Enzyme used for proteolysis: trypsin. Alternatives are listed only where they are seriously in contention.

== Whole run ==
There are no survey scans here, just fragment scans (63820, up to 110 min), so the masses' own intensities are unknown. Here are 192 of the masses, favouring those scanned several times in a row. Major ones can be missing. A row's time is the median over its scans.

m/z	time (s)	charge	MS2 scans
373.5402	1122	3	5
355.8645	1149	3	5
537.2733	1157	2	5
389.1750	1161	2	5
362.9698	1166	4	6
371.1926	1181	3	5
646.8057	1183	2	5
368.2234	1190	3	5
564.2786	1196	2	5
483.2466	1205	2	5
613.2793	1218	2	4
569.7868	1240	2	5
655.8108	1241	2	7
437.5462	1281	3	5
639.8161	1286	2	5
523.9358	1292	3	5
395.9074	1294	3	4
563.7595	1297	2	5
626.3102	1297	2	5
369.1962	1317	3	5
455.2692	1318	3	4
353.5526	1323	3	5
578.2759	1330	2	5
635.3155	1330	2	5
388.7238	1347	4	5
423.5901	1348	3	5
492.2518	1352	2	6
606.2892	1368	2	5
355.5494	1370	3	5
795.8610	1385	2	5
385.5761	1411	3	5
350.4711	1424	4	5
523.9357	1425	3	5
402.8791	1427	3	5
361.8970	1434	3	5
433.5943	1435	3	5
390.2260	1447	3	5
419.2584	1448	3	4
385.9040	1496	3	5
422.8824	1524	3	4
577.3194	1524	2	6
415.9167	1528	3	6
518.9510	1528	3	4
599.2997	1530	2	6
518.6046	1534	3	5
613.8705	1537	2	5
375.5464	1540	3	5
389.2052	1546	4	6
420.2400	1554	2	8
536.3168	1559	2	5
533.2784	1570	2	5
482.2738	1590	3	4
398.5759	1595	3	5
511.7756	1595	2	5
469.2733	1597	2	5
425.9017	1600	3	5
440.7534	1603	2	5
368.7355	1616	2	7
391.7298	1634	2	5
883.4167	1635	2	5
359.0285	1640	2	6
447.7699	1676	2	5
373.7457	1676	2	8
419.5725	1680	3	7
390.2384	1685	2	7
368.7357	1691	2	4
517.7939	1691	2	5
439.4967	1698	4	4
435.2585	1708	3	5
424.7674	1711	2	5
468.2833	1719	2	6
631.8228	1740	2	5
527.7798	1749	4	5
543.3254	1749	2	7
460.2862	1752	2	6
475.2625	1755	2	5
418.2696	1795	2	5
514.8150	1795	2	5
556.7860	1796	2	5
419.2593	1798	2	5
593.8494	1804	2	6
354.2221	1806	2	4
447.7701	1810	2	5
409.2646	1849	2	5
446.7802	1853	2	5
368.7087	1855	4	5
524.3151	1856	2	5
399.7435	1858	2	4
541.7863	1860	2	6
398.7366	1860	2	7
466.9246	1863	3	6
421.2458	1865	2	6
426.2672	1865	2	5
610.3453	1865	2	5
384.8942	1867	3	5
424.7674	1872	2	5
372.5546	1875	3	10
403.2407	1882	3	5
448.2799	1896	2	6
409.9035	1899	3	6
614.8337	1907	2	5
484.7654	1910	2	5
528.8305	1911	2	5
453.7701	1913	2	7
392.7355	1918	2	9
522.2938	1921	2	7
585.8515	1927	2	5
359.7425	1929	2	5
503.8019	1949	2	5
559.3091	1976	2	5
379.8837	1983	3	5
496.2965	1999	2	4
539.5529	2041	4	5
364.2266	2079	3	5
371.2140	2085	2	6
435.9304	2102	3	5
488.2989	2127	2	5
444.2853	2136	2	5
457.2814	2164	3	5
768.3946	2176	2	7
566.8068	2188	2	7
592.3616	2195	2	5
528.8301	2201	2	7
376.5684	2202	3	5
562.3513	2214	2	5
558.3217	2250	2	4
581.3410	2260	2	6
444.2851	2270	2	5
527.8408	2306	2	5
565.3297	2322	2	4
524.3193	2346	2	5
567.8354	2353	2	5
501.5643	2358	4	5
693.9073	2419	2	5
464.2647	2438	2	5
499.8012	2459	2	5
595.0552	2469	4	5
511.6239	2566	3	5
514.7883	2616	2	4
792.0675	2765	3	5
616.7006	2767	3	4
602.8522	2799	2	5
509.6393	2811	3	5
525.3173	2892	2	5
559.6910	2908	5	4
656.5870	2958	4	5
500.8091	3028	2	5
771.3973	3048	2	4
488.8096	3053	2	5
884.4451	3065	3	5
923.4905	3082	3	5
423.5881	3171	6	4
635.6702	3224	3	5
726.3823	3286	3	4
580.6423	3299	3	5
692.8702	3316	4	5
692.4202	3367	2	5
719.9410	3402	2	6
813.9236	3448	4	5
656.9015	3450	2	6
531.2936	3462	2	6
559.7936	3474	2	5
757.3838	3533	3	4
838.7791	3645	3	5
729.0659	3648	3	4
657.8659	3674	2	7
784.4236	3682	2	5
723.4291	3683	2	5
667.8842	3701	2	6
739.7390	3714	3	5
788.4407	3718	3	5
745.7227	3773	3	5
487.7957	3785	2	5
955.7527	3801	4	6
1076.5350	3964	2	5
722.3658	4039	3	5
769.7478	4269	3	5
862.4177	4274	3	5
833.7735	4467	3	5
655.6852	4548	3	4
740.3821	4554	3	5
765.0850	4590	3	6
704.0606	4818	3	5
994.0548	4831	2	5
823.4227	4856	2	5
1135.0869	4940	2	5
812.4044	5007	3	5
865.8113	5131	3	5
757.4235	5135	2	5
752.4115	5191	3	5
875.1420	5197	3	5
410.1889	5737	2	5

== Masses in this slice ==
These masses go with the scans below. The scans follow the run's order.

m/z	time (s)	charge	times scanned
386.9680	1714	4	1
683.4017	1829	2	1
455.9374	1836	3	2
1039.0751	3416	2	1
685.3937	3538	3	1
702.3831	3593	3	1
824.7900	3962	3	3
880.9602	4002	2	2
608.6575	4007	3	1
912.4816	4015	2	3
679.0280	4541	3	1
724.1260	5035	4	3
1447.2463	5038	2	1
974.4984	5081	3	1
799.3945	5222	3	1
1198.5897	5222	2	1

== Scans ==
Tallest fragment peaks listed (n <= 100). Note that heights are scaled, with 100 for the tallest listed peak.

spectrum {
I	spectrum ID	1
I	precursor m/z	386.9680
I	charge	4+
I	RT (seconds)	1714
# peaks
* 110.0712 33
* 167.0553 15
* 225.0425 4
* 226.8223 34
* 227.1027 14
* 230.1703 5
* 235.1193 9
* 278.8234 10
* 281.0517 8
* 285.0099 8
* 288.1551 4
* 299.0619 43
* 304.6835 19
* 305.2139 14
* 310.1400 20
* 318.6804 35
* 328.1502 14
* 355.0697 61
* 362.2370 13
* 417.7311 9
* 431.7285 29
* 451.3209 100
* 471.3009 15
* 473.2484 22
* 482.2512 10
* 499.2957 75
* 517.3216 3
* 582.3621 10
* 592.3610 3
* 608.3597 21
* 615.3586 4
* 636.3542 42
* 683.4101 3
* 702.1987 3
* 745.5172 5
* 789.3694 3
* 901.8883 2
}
Explained peaks: 451.3209 is y1, 582.3621 is y2, 683.4101 is y3, 362.2370 is b1, 499.2957 is b2, 636.3542 is b3, 318.6804 is b3++, 431.7285 is b5++, 288.1551 is b5+++, 482.2512 is b6++, 473.2484 is b6-H2O++, 471.3009 is a2, 608.3597 is a3, 227.1027 is int. PE, 235.1193 is int. HP, 310.1400 is int. PET-H2O, 328.1502 is int. PET, 110.0712 is immonium H, 305.2139 is cleaved tag
Match: (tmtpro)-GHHPETMK(tmtpro) (0.99)

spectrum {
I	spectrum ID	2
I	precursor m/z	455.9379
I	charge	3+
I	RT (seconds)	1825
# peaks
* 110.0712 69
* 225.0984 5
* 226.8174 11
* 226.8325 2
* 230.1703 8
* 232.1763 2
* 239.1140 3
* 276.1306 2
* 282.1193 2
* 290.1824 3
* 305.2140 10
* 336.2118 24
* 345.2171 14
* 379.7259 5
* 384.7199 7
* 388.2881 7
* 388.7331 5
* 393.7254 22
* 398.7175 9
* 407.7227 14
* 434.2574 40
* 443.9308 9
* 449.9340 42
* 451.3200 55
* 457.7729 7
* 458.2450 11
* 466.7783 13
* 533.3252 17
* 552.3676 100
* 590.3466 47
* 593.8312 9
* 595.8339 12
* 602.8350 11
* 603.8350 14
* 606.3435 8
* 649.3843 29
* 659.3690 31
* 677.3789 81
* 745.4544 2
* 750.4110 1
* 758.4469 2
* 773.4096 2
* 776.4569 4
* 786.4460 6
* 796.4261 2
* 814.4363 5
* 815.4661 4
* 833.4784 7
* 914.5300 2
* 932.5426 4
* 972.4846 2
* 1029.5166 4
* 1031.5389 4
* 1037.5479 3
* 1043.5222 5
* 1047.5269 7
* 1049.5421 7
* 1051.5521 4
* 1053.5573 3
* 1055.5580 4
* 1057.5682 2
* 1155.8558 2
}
Explained peaks: 451.3200 is y1, 552.3676 is y2, 345.2171 is y3++, 776.4569 is y4, 388.7331 is y4++, 833.4784 is y5, 932.5426 is y6, 466.7783 is y6++, 434.2574 is b1, 533.3252 is b2, 590.3466 is b3, 677.3789 is b4, 814.4363 is b5, 407.7227 is b5++, 458.2450 is b6++, 336.2118 is y3-H2O++, 758.4469 is y4-H2O, 379.7259 is y4-H2O++, 815.4661 is y5-H2O, 914.5300 is y6-H2O, 457.7729 is y6-H2O++, 659.3690 is b4-H2O, 796.4261 is b5-H2O, 398.7175 is b5-H2O++, 649.3843 is a4, 786.4460 is a5, 449.9340 is precursor-H2O+++, 225.0984 is int. SH, 239.1140 is int. HT, 282.1193 is int. GSH, 110.0712 is immonium H, 305.2140 is cleaved tag
Match: (tmtpro)-EVGSHTK(tmtpro) (0.99)

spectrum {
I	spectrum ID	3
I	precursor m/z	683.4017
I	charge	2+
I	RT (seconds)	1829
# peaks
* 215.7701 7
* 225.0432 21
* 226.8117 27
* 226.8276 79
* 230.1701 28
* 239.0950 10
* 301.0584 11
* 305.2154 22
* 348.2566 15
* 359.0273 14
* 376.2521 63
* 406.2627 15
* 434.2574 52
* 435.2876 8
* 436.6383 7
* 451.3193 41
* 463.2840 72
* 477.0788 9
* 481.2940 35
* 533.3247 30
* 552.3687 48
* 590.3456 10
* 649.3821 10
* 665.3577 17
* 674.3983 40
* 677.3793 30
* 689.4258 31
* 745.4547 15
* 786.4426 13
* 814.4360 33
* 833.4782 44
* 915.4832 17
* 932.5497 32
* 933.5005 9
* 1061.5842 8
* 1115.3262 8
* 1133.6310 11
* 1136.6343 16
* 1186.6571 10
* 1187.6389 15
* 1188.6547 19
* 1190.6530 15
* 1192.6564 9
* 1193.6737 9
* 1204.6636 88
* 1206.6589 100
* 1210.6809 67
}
Same neutral mass as scan 2, in a different charge state and at about the same time. Recurring here: that scan's b2, b3, b4, b5, y1, y2, y5 and y6.
Explained peaks: 451.3193 is y1, 552.3687 is y2, 689.4258 is y3, 833.4782 is y5, 932.5497 is y6, 434.2574 is b1, 533.3247 is b2, 590.3456 is b3, 677.3793 is b4, 814.4360 is b5, 915.4832 is b6, 406.2627 is a1, 649.3821 is a4, 786.4426 is a5, 674.3983 is precursor-H2O++, 305.2154 is cleaved tag
Match: (tmtpro)-EVGSHTK(tmtpro) (0.99)

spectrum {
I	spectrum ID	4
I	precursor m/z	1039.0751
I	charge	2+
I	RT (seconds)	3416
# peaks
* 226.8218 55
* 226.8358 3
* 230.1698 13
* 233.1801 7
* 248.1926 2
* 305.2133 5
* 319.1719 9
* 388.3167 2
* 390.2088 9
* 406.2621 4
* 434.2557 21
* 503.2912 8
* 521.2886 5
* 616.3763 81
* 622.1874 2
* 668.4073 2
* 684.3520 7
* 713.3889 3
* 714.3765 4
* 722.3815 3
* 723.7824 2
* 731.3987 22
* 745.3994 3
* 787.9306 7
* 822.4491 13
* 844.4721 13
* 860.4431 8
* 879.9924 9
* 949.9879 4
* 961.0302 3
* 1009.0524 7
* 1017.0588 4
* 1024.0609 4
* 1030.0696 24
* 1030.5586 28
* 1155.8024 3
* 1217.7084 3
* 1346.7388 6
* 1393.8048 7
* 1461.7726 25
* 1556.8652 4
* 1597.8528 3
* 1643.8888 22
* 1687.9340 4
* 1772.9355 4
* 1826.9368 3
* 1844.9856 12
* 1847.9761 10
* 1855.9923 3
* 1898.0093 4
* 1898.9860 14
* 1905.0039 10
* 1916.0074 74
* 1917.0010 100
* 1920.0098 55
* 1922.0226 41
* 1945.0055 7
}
Explained peaks: 319.1719 is y3, 390.2088 is y4, 503.2912 is y5, 616.3763 is y6, 731.3987 is y7, 860.4431 is y8, 1393.8048 is y10, 1556.8652 is y11, 1643.8888 is y12, 822.4491 is y12++, 434.2557 is b1, 521.2886 is b2, 684.3520 is b3, 1217.7084 is b5, 1346.7388 is b6, 1461.7726 is b7, 787.9306 is b8++, 1687.9340 is b9, 844.4721 is b9++, 879.9924 is b10++, 713.3889 is y7-H2O, 714.3765 is y7-NH3, 722.3815 is b7-H2O++, 406.2621 is a1, 1030.0696 is precursor-H2O++, 1030.5586 is precursor-NH3++, 305.2133 is cleaved tag
Match: (tmtpro)-ESYTK(tmtpro)EDLLASGR (0.99)

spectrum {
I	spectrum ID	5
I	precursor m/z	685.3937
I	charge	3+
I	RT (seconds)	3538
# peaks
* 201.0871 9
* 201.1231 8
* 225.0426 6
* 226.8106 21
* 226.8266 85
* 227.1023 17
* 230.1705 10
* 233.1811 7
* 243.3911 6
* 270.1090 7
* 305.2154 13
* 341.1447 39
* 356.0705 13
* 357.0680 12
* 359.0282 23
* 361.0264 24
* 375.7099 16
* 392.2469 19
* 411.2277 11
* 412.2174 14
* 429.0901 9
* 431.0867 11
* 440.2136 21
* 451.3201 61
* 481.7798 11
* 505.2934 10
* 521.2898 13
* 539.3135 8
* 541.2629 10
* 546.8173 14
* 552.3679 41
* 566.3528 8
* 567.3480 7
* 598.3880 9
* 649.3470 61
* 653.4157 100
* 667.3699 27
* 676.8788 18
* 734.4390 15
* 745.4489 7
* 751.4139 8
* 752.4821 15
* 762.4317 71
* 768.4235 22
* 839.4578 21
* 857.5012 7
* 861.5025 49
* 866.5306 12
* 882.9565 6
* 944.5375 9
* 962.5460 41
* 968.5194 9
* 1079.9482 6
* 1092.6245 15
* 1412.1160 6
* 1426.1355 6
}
Explained peaks: 451.3201 is y1, 552.3679 is y2, 653.4157 is y3, 752.4821 is y4, 866.5306 is y5, 1092.6245 is y7, 546.8173 is y7++, 392.2469 is b1, 521.2898 is b2, 649.3470 is b3, 762.4317 is b4, 861.5025 is b5, 962.5460 is b6, 944.5375 is b6-H2O, 734.4390 is a4, 201.1231 is int. VT, 227.1023 is int. PE, 341.1447 is int. PEN, 440.2136 is int. PENV, 541.2629 is int. PENVT, 305.2154 is cleaved tag
Match: (tmtpro)-SEQLVTPENVTTK(tmtpro) (0.99)

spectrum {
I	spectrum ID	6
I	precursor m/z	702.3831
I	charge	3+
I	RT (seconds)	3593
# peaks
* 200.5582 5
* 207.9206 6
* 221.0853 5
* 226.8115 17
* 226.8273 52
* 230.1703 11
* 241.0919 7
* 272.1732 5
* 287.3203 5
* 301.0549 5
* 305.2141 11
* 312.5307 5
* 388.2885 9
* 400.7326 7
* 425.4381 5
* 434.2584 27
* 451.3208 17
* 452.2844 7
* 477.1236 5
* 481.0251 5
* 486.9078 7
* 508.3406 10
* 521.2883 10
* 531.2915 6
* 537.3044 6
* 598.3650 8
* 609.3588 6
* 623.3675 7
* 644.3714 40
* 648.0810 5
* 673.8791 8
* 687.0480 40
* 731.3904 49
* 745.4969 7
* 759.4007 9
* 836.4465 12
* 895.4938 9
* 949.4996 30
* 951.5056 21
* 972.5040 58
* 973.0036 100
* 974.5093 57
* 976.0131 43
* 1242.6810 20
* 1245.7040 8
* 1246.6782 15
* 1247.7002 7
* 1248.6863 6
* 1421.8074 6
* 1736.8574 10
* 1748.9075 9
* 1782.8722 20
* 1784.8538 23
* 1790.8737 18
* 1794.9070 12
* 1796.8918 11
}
Against scan 4, this peptide measures about 27.99 Da heavier. Shared peaks include that scan's b1 and b2. Shifted by that mass, divided by the ion's charge: scan 4's y5 to 531.2915, y6 to 644.3714, y7 to 759.4007, y10 to 1421.8074, y12++ to 836.4465.
Explained peaks: 531.2915 is y5, 644.3714 is y6, 759.4007 is y7, 1421.8074 is y10, 836.4465 is y12++, 434.2584 is b1, 521.2883 is b2, 609.3588 is b5++, 673.8791 is b6++, 731.3904 is b7++, 305.2141 is cleaved tag
Match: (tmtpro)-ESYTK(tmtpro)EDLLAS(fo)GR (0.85)

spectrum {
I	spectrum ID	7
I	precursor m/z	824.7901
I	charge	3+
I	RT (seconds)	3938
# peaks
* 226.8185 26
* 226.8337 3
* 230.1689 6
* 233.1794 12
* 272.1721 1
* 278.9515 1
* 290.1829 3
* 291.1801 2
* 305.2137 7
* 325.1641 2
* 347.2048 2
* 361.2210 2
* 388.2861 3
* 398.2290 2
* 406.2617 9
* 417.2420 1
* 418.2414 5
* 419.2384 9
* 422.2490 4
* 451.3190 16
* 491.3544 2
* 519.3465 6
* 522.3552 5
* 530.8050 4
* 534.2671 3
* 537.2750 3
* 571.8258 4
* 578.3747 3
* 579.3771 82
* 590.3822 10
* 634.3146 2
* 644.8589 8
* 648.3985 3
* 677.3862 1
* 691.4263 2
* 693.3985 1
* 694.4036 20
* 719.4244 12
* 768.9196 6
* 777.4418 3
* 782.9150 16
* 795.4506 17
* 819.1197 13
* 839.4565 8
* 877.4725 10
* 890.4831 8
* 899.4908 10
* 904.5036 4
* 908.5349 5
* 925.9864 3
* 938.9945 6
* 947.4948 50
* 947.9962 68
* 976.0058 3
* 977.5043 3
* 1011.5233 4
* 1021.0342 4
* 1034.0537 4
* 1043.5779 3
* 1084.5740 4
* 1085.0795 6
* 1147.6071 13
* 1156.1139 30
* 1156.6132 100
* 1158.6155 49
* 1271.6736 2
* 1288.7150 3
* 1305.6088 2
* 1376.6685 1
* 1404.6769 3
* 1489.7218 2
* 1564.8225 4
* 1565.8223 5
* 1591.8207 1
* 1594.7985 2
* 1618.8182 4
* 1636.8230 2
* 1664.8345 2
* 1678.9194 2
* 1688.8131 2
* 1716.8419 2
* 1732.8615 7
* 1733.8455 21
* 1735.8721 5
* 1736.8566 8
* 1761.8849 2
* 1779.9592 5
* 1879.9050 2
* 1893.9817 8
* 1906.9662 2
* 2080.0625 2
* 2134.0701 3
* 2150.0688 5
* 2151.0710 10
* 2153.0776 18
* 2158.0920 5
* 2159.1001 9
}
Explained peaks: 451.3190 is y1, 522.3552 is y2, 579.3771 is y3, 694.4036 is y4, 795.4506 is y5, 398.2290 is y5++, 908.5349 is y6, 877.4725 is y13++, 977.5043 is y15++, 1034.0537 is y16++, 406.2617 is b1, 519.3465 is b2, 590.3822 is b3, 719.4244 is b4, 904.5036 is b6, 530.8050 is b7++, 1288.7150 is b9, 644.8589 is b9++, 1564.8225 is b11, 782.9150 is b11++, 839.4565 is b12++, 1893.9817 is b14, 947.4948 is b14++, 976.0058 is b15++, 1011.5233 is b16++, 777.4418 is y5-H2O, 1043.5779 is b7-NH3, 571.8258 is b8-NH3++, 491.3544 is a2, 691.4263 is a4, 819.1197 is precursor-NH3+++, 305.2137 is cleaved tag, 947.9962 is b14++ isotope, 1565.8223 is b11 isotope
Match: (tmtpro)-TLAEGQRVEFEITN(deam)GAK(tmtpro) (0.99)

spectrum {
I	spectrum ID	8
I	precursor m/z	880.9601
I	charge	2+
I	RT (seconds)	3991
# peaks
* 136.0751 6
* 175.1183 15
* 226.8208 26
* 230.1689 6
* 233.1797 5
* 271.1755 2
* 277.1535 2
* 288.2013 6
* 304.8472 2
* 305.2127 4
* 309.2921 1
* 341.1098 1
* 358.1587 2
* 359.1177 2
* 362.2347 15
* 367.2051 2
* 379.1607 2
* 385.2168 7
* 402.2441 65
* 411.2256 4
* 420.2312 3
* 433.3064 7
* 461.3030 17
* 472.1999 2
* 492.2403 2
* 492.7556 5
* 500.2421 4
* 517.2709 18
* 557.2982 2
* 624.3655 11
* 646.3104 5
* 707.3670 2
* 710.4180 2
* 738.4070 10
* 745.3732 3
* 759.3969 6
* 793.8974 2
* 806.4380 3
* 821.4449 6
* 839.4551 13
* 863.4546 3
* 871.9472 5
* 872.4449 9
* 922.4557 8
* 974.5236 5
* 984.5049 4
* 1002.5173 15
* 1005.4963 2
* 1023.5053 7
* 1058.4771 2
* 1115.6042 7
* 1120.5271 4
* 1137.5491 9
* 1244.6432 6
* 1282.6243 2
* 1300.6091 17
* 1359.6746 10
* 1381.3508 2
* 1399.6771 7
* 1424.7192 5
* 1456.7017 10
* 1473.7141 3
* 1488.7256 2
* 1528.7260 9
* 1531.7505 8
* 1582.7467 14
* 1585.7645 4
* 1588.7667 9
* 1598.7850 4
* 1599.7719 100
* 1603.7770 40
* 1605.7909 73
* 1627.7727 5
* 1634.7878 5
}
Explained peaks: 175.1183 is y1, 288.2013 is y2, 402.2441 is y3, 517.2709 is y4, 646.3104 is y5, 759.3969 is y6, 922.4557 is y7, 1023.5053 is y8, 1137.5491 is y9, 1300.6091 is y10, 1399.6771 is y11, 362.2347 is b1, 461.3030 is b2, 624.3655 is b3, 738.4070 is b4, 839.4551 is b5, 1002.5173 is b6, 1115.6042 is b7, 1244.6432 is b8, 1359.6746 is b9, 1473.7141 is b10, 271.1755 is y2-NH3, 385.2168 is y3-NH3, 500.2421 is y4-NH3, 1005.4963 is y8-H2O, 1120.5271 is y9-NH3, 821.4449 is b5-H2O, 984.5049 is b6-H2O, 433.3064 is a2, 710.4180 is a4, 974.5236 is a6, 871.9472 is precursor-H2O++, 872.4449 is precursor-NH3++, 277.1535 is int. YI, 341.1098 is int. EDN-H2O, 358.1587 is int. IED, 359.1177 is int. EDN, 379.1607 is int. YNT, 472.1999 is int. IEDN, 492.2403 is int. NTYI, 136.0751 is immonium Y, 305.2127 is cleaved tag
Match: (tmtpro)-GVYNTYIEDNLR (0.99)

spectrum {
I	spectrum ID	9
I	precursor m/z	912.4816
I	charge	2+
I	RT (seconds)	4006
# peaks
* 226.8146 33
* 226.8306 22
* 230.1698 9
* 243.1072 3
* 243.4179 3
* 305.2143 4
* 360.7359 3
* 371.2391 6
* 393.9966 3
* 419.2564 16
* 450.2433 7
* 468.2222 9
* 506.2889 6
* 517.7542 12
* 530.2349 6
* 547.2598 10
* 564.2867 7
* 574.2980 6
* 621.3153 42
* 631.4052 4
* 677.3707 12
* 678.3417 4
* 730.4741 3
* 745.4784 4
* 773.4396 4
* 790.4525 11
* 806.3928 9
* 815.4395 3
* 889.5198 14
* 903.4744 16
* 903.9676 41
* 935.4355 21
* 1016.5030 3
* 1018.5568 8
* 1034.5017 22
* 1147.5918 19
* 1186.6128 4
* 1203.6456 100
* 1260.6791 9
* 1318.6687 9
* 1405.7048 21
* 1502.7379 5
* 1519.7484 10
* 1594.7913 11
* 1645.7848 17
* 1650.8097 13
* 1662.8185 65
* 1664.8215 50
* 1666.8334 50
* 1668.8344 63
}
Explained peaks: 450.2433 is y3, 564.2867 is y4, 677.3707 is y5, 790.4525 is y6, 889.5198 is y7, 1018.5568 is y8, 1203.6456 is y10, 1318.6687 is y11, 1405.7048 is y12, 419.2564 is b1, 506.2889 is b2, 621.3153 is b3, 678.3417 is b4, 806.3928 is b5, 935.4355 is b6, 1034.5017 is b7, 1147.5918 is b8, 1260.6791 is b9, 547.2598 is y4-NH3, 1186.6128 is y10-NH3, 1016.5030 is b7-H2O, 903.4744 is precursor-H2O++, 903.9676 is precursor-NH3++, 243.1072 is int. NQ, 305.2143 is cleaved tag
Match: (tmtpro)-NSDGQEVLLNQFR (0.99)

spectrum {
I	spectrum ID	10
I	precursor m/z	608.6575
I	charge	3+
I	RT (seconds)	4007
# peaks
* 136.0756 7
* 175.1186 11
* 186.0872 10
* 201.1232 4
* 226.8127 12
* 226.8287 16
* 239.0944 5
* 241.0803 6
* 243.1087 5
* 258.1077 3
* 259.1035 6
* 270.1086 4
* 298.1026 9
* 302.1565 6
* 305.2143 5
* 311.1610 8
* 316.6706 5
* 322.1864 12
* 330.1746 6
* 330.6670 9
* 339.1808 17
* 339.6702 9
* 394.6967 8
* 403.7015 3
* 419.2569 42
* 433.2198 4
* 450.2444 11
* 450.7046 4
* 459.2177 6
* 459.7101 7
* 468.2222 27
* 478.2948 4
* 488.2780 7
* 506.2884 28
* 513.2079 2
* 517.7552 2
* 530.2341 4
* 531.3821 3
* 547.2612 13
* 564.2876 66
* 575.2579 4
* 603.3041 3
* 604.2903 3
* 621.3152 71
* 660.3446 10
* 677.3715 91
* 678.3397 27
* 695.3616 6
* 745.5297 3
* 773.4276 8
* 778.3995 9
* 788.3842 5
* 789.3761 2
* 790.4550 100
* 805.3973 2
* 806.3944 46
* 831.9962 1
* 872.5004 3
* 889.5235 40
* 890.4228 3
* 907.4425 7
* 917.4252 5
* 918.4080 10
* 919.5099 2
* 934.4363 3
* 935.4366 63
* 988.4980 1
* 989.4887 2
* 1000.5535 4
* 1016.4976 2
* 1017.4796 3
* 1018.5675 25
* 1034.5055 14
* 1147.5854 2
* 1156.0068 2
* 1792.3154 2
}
The same neutral mass as scan 9, at another charge and at about the same time. The peaks in common include that scan's b7, b8, y3, y4, y5, y6, y7 and y8.
Explained peaks: 175.1186 is y1, 322.1864 is y2, 450.2444 is y3, 564.2876 is y4, 677.3715 is y5, 790.4550 is y6, 889.5235 is y7, 1018.5675 is y8, 419.2569 is b1, 506.2884 is b2, 621.3152 is b3, 678.3397 is b4, 806.3944 is b5, 935.4366 is b6, 1034.5055 is b7, 1147.5854 is b8, 433.2198 is y3-NH3, 547.2612 is y4-NH3, 660.3446 is y5-NH3, 773.4276 is y6-NH3, 872.5004 is y7-NH3, 1000.5535 is y8-H2O, 488.2780 is b2-H2O, 603.3041 is b3-H2O, 604.2903 is b3-NH3, 788.3842 is b5-H2O, 917.4252 is b6-H2O, 918.4080 is b6-NH3, 1016.4976 is b7-H2O, 1017.4796 is b7-NH3, 478.2948 is a2, 778.3995 is a5, 907.4425 is a6, 186.0872 is int. GQ, 243.1087 is int. NQ, 258.1077 is int. QE, 305.2143 is cleaved tag
Match: (tmtpro)-NSDGQEVLLNQFR (0.99)

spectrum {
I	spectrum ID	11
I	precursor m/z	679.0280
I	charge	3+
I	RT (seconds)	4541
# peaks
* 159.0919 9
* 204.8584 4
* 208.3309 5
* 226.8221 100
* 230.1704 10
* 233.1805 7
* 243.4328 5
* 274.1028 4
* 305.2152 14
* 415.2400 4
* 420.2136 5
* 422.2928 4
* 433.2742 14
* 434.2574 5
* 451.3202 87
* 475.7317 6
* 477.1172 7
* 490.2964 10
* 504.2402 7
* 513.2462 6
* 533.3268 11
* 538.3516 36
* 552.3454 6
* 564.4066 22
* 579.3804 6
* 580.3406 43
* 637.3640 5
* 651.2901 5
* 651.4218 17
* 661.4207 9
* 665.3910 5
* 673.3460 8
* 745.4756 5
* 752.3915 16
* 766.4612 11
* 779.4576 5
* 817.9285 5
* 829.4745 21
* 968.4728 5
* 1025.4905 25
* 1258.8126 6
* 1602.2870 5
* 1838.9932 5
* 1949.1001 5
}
Explained peaks: 451.3202 is y1, 538.3516 is y2, 766.4612 is y4, 490.2964 is b2, 637.3640 is b3, 752.3915 is b4, 968.4728 is b6, 1025.4905 is b7, 673.3460 is precursor-NH3+++, 274.1028 is int. SEG, 305.2152 is cleaved tag
Match: (tmtpro)-GQFDSEGLMDLSK(tmtpro) (0.98)

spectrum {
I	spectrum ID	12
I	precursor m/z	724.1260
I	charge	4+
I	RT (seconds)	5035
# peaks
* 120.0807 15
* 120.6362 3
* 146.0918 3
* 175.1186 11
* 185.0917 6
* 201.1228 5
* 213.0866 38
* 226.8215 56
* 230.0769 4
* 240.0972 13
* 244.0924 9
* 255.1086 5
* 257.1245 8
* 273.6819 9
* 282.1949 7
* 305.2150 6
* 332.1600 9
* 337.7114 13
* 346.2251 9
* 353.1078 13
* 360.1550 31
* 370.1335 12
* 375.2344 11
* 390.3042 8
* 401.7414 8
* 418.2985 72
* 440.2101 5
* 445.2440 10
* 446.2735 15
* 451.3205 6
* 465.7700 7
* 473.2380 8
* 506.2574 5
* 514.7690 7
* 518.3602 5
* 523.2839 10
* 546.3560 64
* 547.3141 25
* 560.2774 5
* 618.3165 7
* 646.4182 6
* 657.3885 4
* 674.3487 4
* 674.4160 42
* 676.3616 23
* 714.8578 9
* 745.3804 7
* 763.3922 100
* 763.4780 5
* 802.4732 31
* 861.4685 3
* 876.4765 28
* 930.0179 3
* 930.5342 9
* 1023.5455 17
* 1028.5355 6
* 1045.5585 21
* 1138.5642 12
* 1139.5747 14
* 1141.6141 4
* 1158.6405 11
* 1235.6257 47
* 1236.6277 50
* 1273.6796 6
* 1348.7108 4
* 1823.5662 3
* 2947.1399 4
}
Explained peaks: 175.1186 is y1, 375.2344 is y3, 446.2735 is y4, 547.3141 is y5, 676.3616 is y6, 763.3922 is y7, 876.4765 is y8, 1023.5455 is y9, 1138.5642 is y10, 1235.6257 is y11, 618.3165 is y11++, 1348.7108 is y12, 418.2985 is b1, 546.3560 is b2, 674.4160 is b3, 802.4732 is b4, 930.5342 is b5, 1045.5585 is b6, 1158.6405 is b7, 1273.6796 is b8, 745.3804 is y7-H2O, 657.3885 is b3-NH3, 1028.5355 is b6-NH3, 1141.6141 is b7-NH3, 390.3042 is a1, 518.3602 is a2, 646.4182 is a3, 185.0917 is int. PD-CO, 201.1228 is int. IS, 213.0866 is int. PD, 230.0769 is int. DN, 244.0924 is int. QD, 257.1245 is int. QQ, 360.1550 is int. PDF, 473.2380 is int. LPDF, 120.0807 is immonium F, 305.2150 is cleaved tag, 1139.5747 is y10 isotope, 1236.6277 is y11 isotope
Match: (tmtpro)-IQQQQDIDNGTLPDFISETASIR (0.99)

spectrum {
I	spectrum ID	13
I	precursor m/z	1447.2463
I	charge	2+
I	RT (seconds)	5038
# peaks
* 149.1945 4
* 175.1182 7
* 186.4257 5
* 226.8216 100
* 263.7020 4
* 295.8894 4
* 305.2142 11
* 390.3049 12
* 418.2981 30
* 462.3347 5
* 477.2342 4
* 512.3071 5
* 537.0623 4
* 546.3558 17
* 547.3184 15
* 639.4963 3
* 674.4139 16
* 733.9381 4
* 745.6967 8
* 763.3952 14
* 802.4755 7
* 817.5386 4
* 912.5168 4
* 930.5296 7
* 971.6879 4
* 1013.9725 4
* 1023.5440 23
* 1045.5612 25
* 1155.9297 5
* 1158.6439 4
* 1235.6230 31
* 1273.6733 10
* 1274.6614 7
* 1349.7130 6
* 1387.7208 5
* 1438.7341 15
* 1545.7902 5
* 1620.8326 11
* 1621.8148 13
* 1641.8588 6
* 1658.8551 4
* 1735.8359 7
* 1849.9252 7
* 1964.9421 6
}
Same neutral mass as scan 12, at another charge and at about the same time. Recurring here: that scan's b6, b7, b8, y1, y5, y7, y9 and y11.
Explained peaks: 175.1182 is y1, 547.3184 is y5, 763.3952 is y7, 1023.5440 is y9, 1235.6230 is y11, 1620.8326 is y15, 1735.8359 is y16, 418.2981 is b1, 546.3558 is b2, 674.4139 is b3, 802.4755 is b4, 930.5296 is b5, 1045.5612 is b6, 1158.6439 is b7, 1273.6733 is b8, 1387.7208 is b9, 1545.7902 is b11, 1658.8551 is b12, 912.5168 is b5-H2O, 1641.8588 is b12-NH3, 390.3049 is a1, 1438.7341 is precursor-NH3++, 477.2342 is int. FISE, 305.2142 is cleaved tag
Match: (tmtpro)-IQQQQDIDNGTLPDFISETASIR (0.99)

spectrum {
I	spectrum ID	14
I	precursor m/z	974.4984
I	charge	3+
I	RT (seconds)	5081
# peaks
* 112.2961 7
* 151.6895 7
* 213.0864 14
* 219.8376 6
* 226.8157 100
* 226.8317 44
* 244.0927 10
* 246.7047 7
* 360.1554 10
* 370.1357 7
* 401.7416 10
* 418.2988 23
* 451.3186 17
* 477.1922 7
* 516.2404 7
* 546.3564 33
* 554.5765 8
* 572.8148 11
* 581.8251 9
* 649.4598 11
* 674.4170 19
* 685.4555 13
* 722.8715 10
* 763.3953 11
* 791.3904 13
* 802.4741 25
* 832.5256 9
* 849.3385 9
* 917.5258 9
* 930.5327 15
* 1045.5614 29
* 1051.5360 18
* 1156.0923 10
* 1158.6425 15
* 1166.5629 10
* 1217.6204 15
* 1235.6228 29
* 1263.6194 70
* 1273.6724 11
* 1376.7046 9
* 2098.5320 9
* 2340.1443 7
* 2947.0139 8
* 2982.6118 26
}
Explained peaks: 791.3904 is y7, 1051.5360 is y9, 1166.5629 is y10, 1263.6194 is y11, 1376.7046 is y12, 418.2988 is b1, 546.3564 is b2, 674.4170 is b3, 802.4741 is b4, 930.5327 is b5, 1045.5614 is b6, 1158.6425 is b7, 1273.6724 is b8, 360.1554 is int. PDF
Match: (tmtpro)-IQQQQDIDNGTLPDFIS(fo)ETASIR (0.35); or (tmtpro)-IQQQQDIDNGTLPDFISETAS(fo)IR (0.30); or (tmtpro)-IQQQQDIDNGTLPDFISET(fo)ASIR (0.20)
Too few site-determining ions to place the modification firmly.

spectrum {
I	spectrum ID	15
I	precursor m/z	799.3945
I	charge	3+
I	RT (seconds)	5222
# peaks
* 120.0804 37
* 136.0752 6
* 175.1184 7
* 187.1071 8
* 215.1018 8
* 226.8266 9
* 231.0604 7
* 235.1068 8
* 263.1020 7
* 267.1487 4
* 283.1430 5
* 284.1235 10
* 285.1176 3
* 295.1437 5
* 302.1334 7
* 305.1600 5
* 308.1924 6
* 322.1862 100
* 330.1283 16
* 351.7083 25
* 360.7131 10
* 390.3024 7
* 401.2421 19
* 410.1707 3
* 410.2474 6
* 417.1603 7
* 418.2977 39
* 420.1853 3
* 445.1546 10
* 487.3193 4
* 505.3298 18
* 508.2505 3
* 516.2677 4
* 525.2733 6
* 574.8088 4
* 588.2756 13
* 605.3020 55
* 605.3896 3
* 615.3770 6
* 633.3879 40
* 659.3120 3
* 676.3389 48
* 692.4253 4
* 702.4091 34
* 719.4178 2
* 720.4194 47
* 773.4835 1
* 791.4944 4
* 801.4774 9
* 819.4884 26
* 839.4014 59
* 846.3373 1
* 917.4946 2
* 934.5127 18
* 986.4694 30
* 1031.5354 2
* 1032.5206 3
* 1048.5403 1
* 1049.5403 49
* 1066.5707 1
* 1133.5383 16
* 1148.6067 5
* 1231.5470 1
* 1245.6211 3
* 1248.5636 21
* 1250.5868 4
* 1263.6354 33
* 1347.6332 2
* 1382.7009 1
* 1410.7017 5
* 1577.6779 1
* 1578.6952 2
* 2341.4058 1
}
Explained peaks: 175.1184 is y1, 322.1862 is y2, 508.2505 is y4, 605.3020 is y5, 676.3389 is y6, 839.4014 is y7, 986.4694 is y8, 1133.5383 is y9, 1248.5636 is y10, 1347.6332 is y11, 1577.6779 is y13, 418.2977 is b1, 505.3298 is b2, 633.3879 is b3, 720.4194 is b4, 819.4884 is b5, 934.5127 is b6, 1049.5403 is b7, 1148.6067 is b8, 1263.6354 is b9, 1410.7017 is b10, 305.1600 is y2-NH3, 420.1853 is y3-NH3, 588.2756 is y5-NH3, 659.3120 is y6-NH3, 1231.5470 is y10-NH3, 487.3193 is b2-H2O, 615.3770 is b3-H2O, 702.4091 is b4-H2O, 801.4774 is b5-H2O, 917.4946 is b6-NH3, 1031.5354 is b7-H2O, 1032.5206 is b7-NH3, 1245.6211 is b9-H2O, 390.3024 is a1, 605.3896 is a3, 692.4253 is a4, 791.4944 is a5, 1382.7009 is a10, 187.1071 is int. SV, 215.1018 is int. VD, 231.0604 is int. DD, 235.1068 is int. YA, 263.1020 is int. DF, 267.1487 is int. FF-CO, 284.1235 is int. PAD, 295.1437 is int. FF, 302.1334 is int. SVD, 330.1283 is int. VDD, 410.1707 is int. DFF, 417.1603 is int. SVDD, 445.1546 is int. DDVD, 120.0804 is immonium F, 136.0752 is immonium Y
Match: (tmtpro)-ISQSVDDVDFFYAPADFR (0.99)

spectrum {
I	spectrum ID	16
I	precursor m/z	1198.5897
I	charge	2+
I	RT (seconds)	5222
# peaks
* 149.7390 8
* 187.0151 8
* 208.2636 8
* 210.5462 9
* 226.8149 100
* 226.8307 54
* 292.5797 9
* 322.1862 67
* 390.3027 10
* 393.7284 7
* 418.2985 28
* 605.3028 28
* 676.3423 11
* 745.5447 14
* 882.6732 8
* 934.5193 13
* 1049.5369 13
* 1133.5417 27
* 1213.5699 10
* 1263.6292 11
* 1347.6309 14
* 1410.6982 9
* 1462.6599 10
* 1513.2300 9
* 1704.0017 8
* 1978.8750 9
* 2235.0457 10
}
The same neutral mass as scan 15, in a different charge state and at about the same time. The peaks in common include scan 15's b7, b9, b10, y2, y5, y6, y9 and y11.
Explained peaks: 322.1862 is y2, 605.3028 is y5, 676.3423 is y6, 1133.5417 is y9, 1347.6309 is y11, 1462.6599 is y12, 1978.8750 is y17, 418.2985 is b1, 934.5193 is b6, 1049.5369 is b7, 1263.6292 is b9, 1410.6982 is b10, 390.3027 is a1
Match: (tmtpro)-ISQSVDDVDFFYAPADFR (0.90)

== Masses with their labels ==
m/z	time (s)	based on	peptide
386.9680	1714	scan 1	(tmtpro)-GHHPETMK(tmtpro)
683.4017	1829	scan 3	(tmtpro)-EVGSHTK(tmtpro)
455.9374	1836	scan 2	(tmtpro)-EVGSHTK(tmtpro)
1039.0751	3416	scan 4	(tmtpro)-ESYTK(tmtpro)EDLLASGR
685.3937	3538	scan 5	(tmtpro)-SEQLVTPENVTTK(tmtpro)
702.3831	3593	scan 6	(tmtpro)-ESYTK(tmtpro)EDLLAS(fo)GR
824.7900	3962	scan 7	(tmtpro)-TLAEGQRVEFEITN(deam)GAK(tmtpro)
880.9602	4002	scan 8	(tmtpro)-GVYNTYIEDNLR
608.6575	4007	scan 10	(tmtpro)-NSDGQEVLLNQFR
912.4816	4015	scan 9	(tmtpro)-NSDGQEVLLNQFR
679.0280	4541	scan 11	(tmtpro)-GQFDSEGLMDLSK(tmtpro)
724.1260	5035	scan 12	(tmtpro)-IQQQQDIDNGTLPDFISETASIR
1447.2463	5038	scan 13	(tmtpro)-IQQQQDIDNGTLPDFISETASIR
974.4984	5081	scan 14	(tmtpro)-IQQQQDIDNGTLPDFIS(fo)ETASIR (site uncertain)
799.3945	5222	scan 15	(tmtpro)-ISQSVDDVDFFYAPADFR
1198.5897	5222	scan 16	(tmtpro)-ISQSVDDVDFFYAPADFR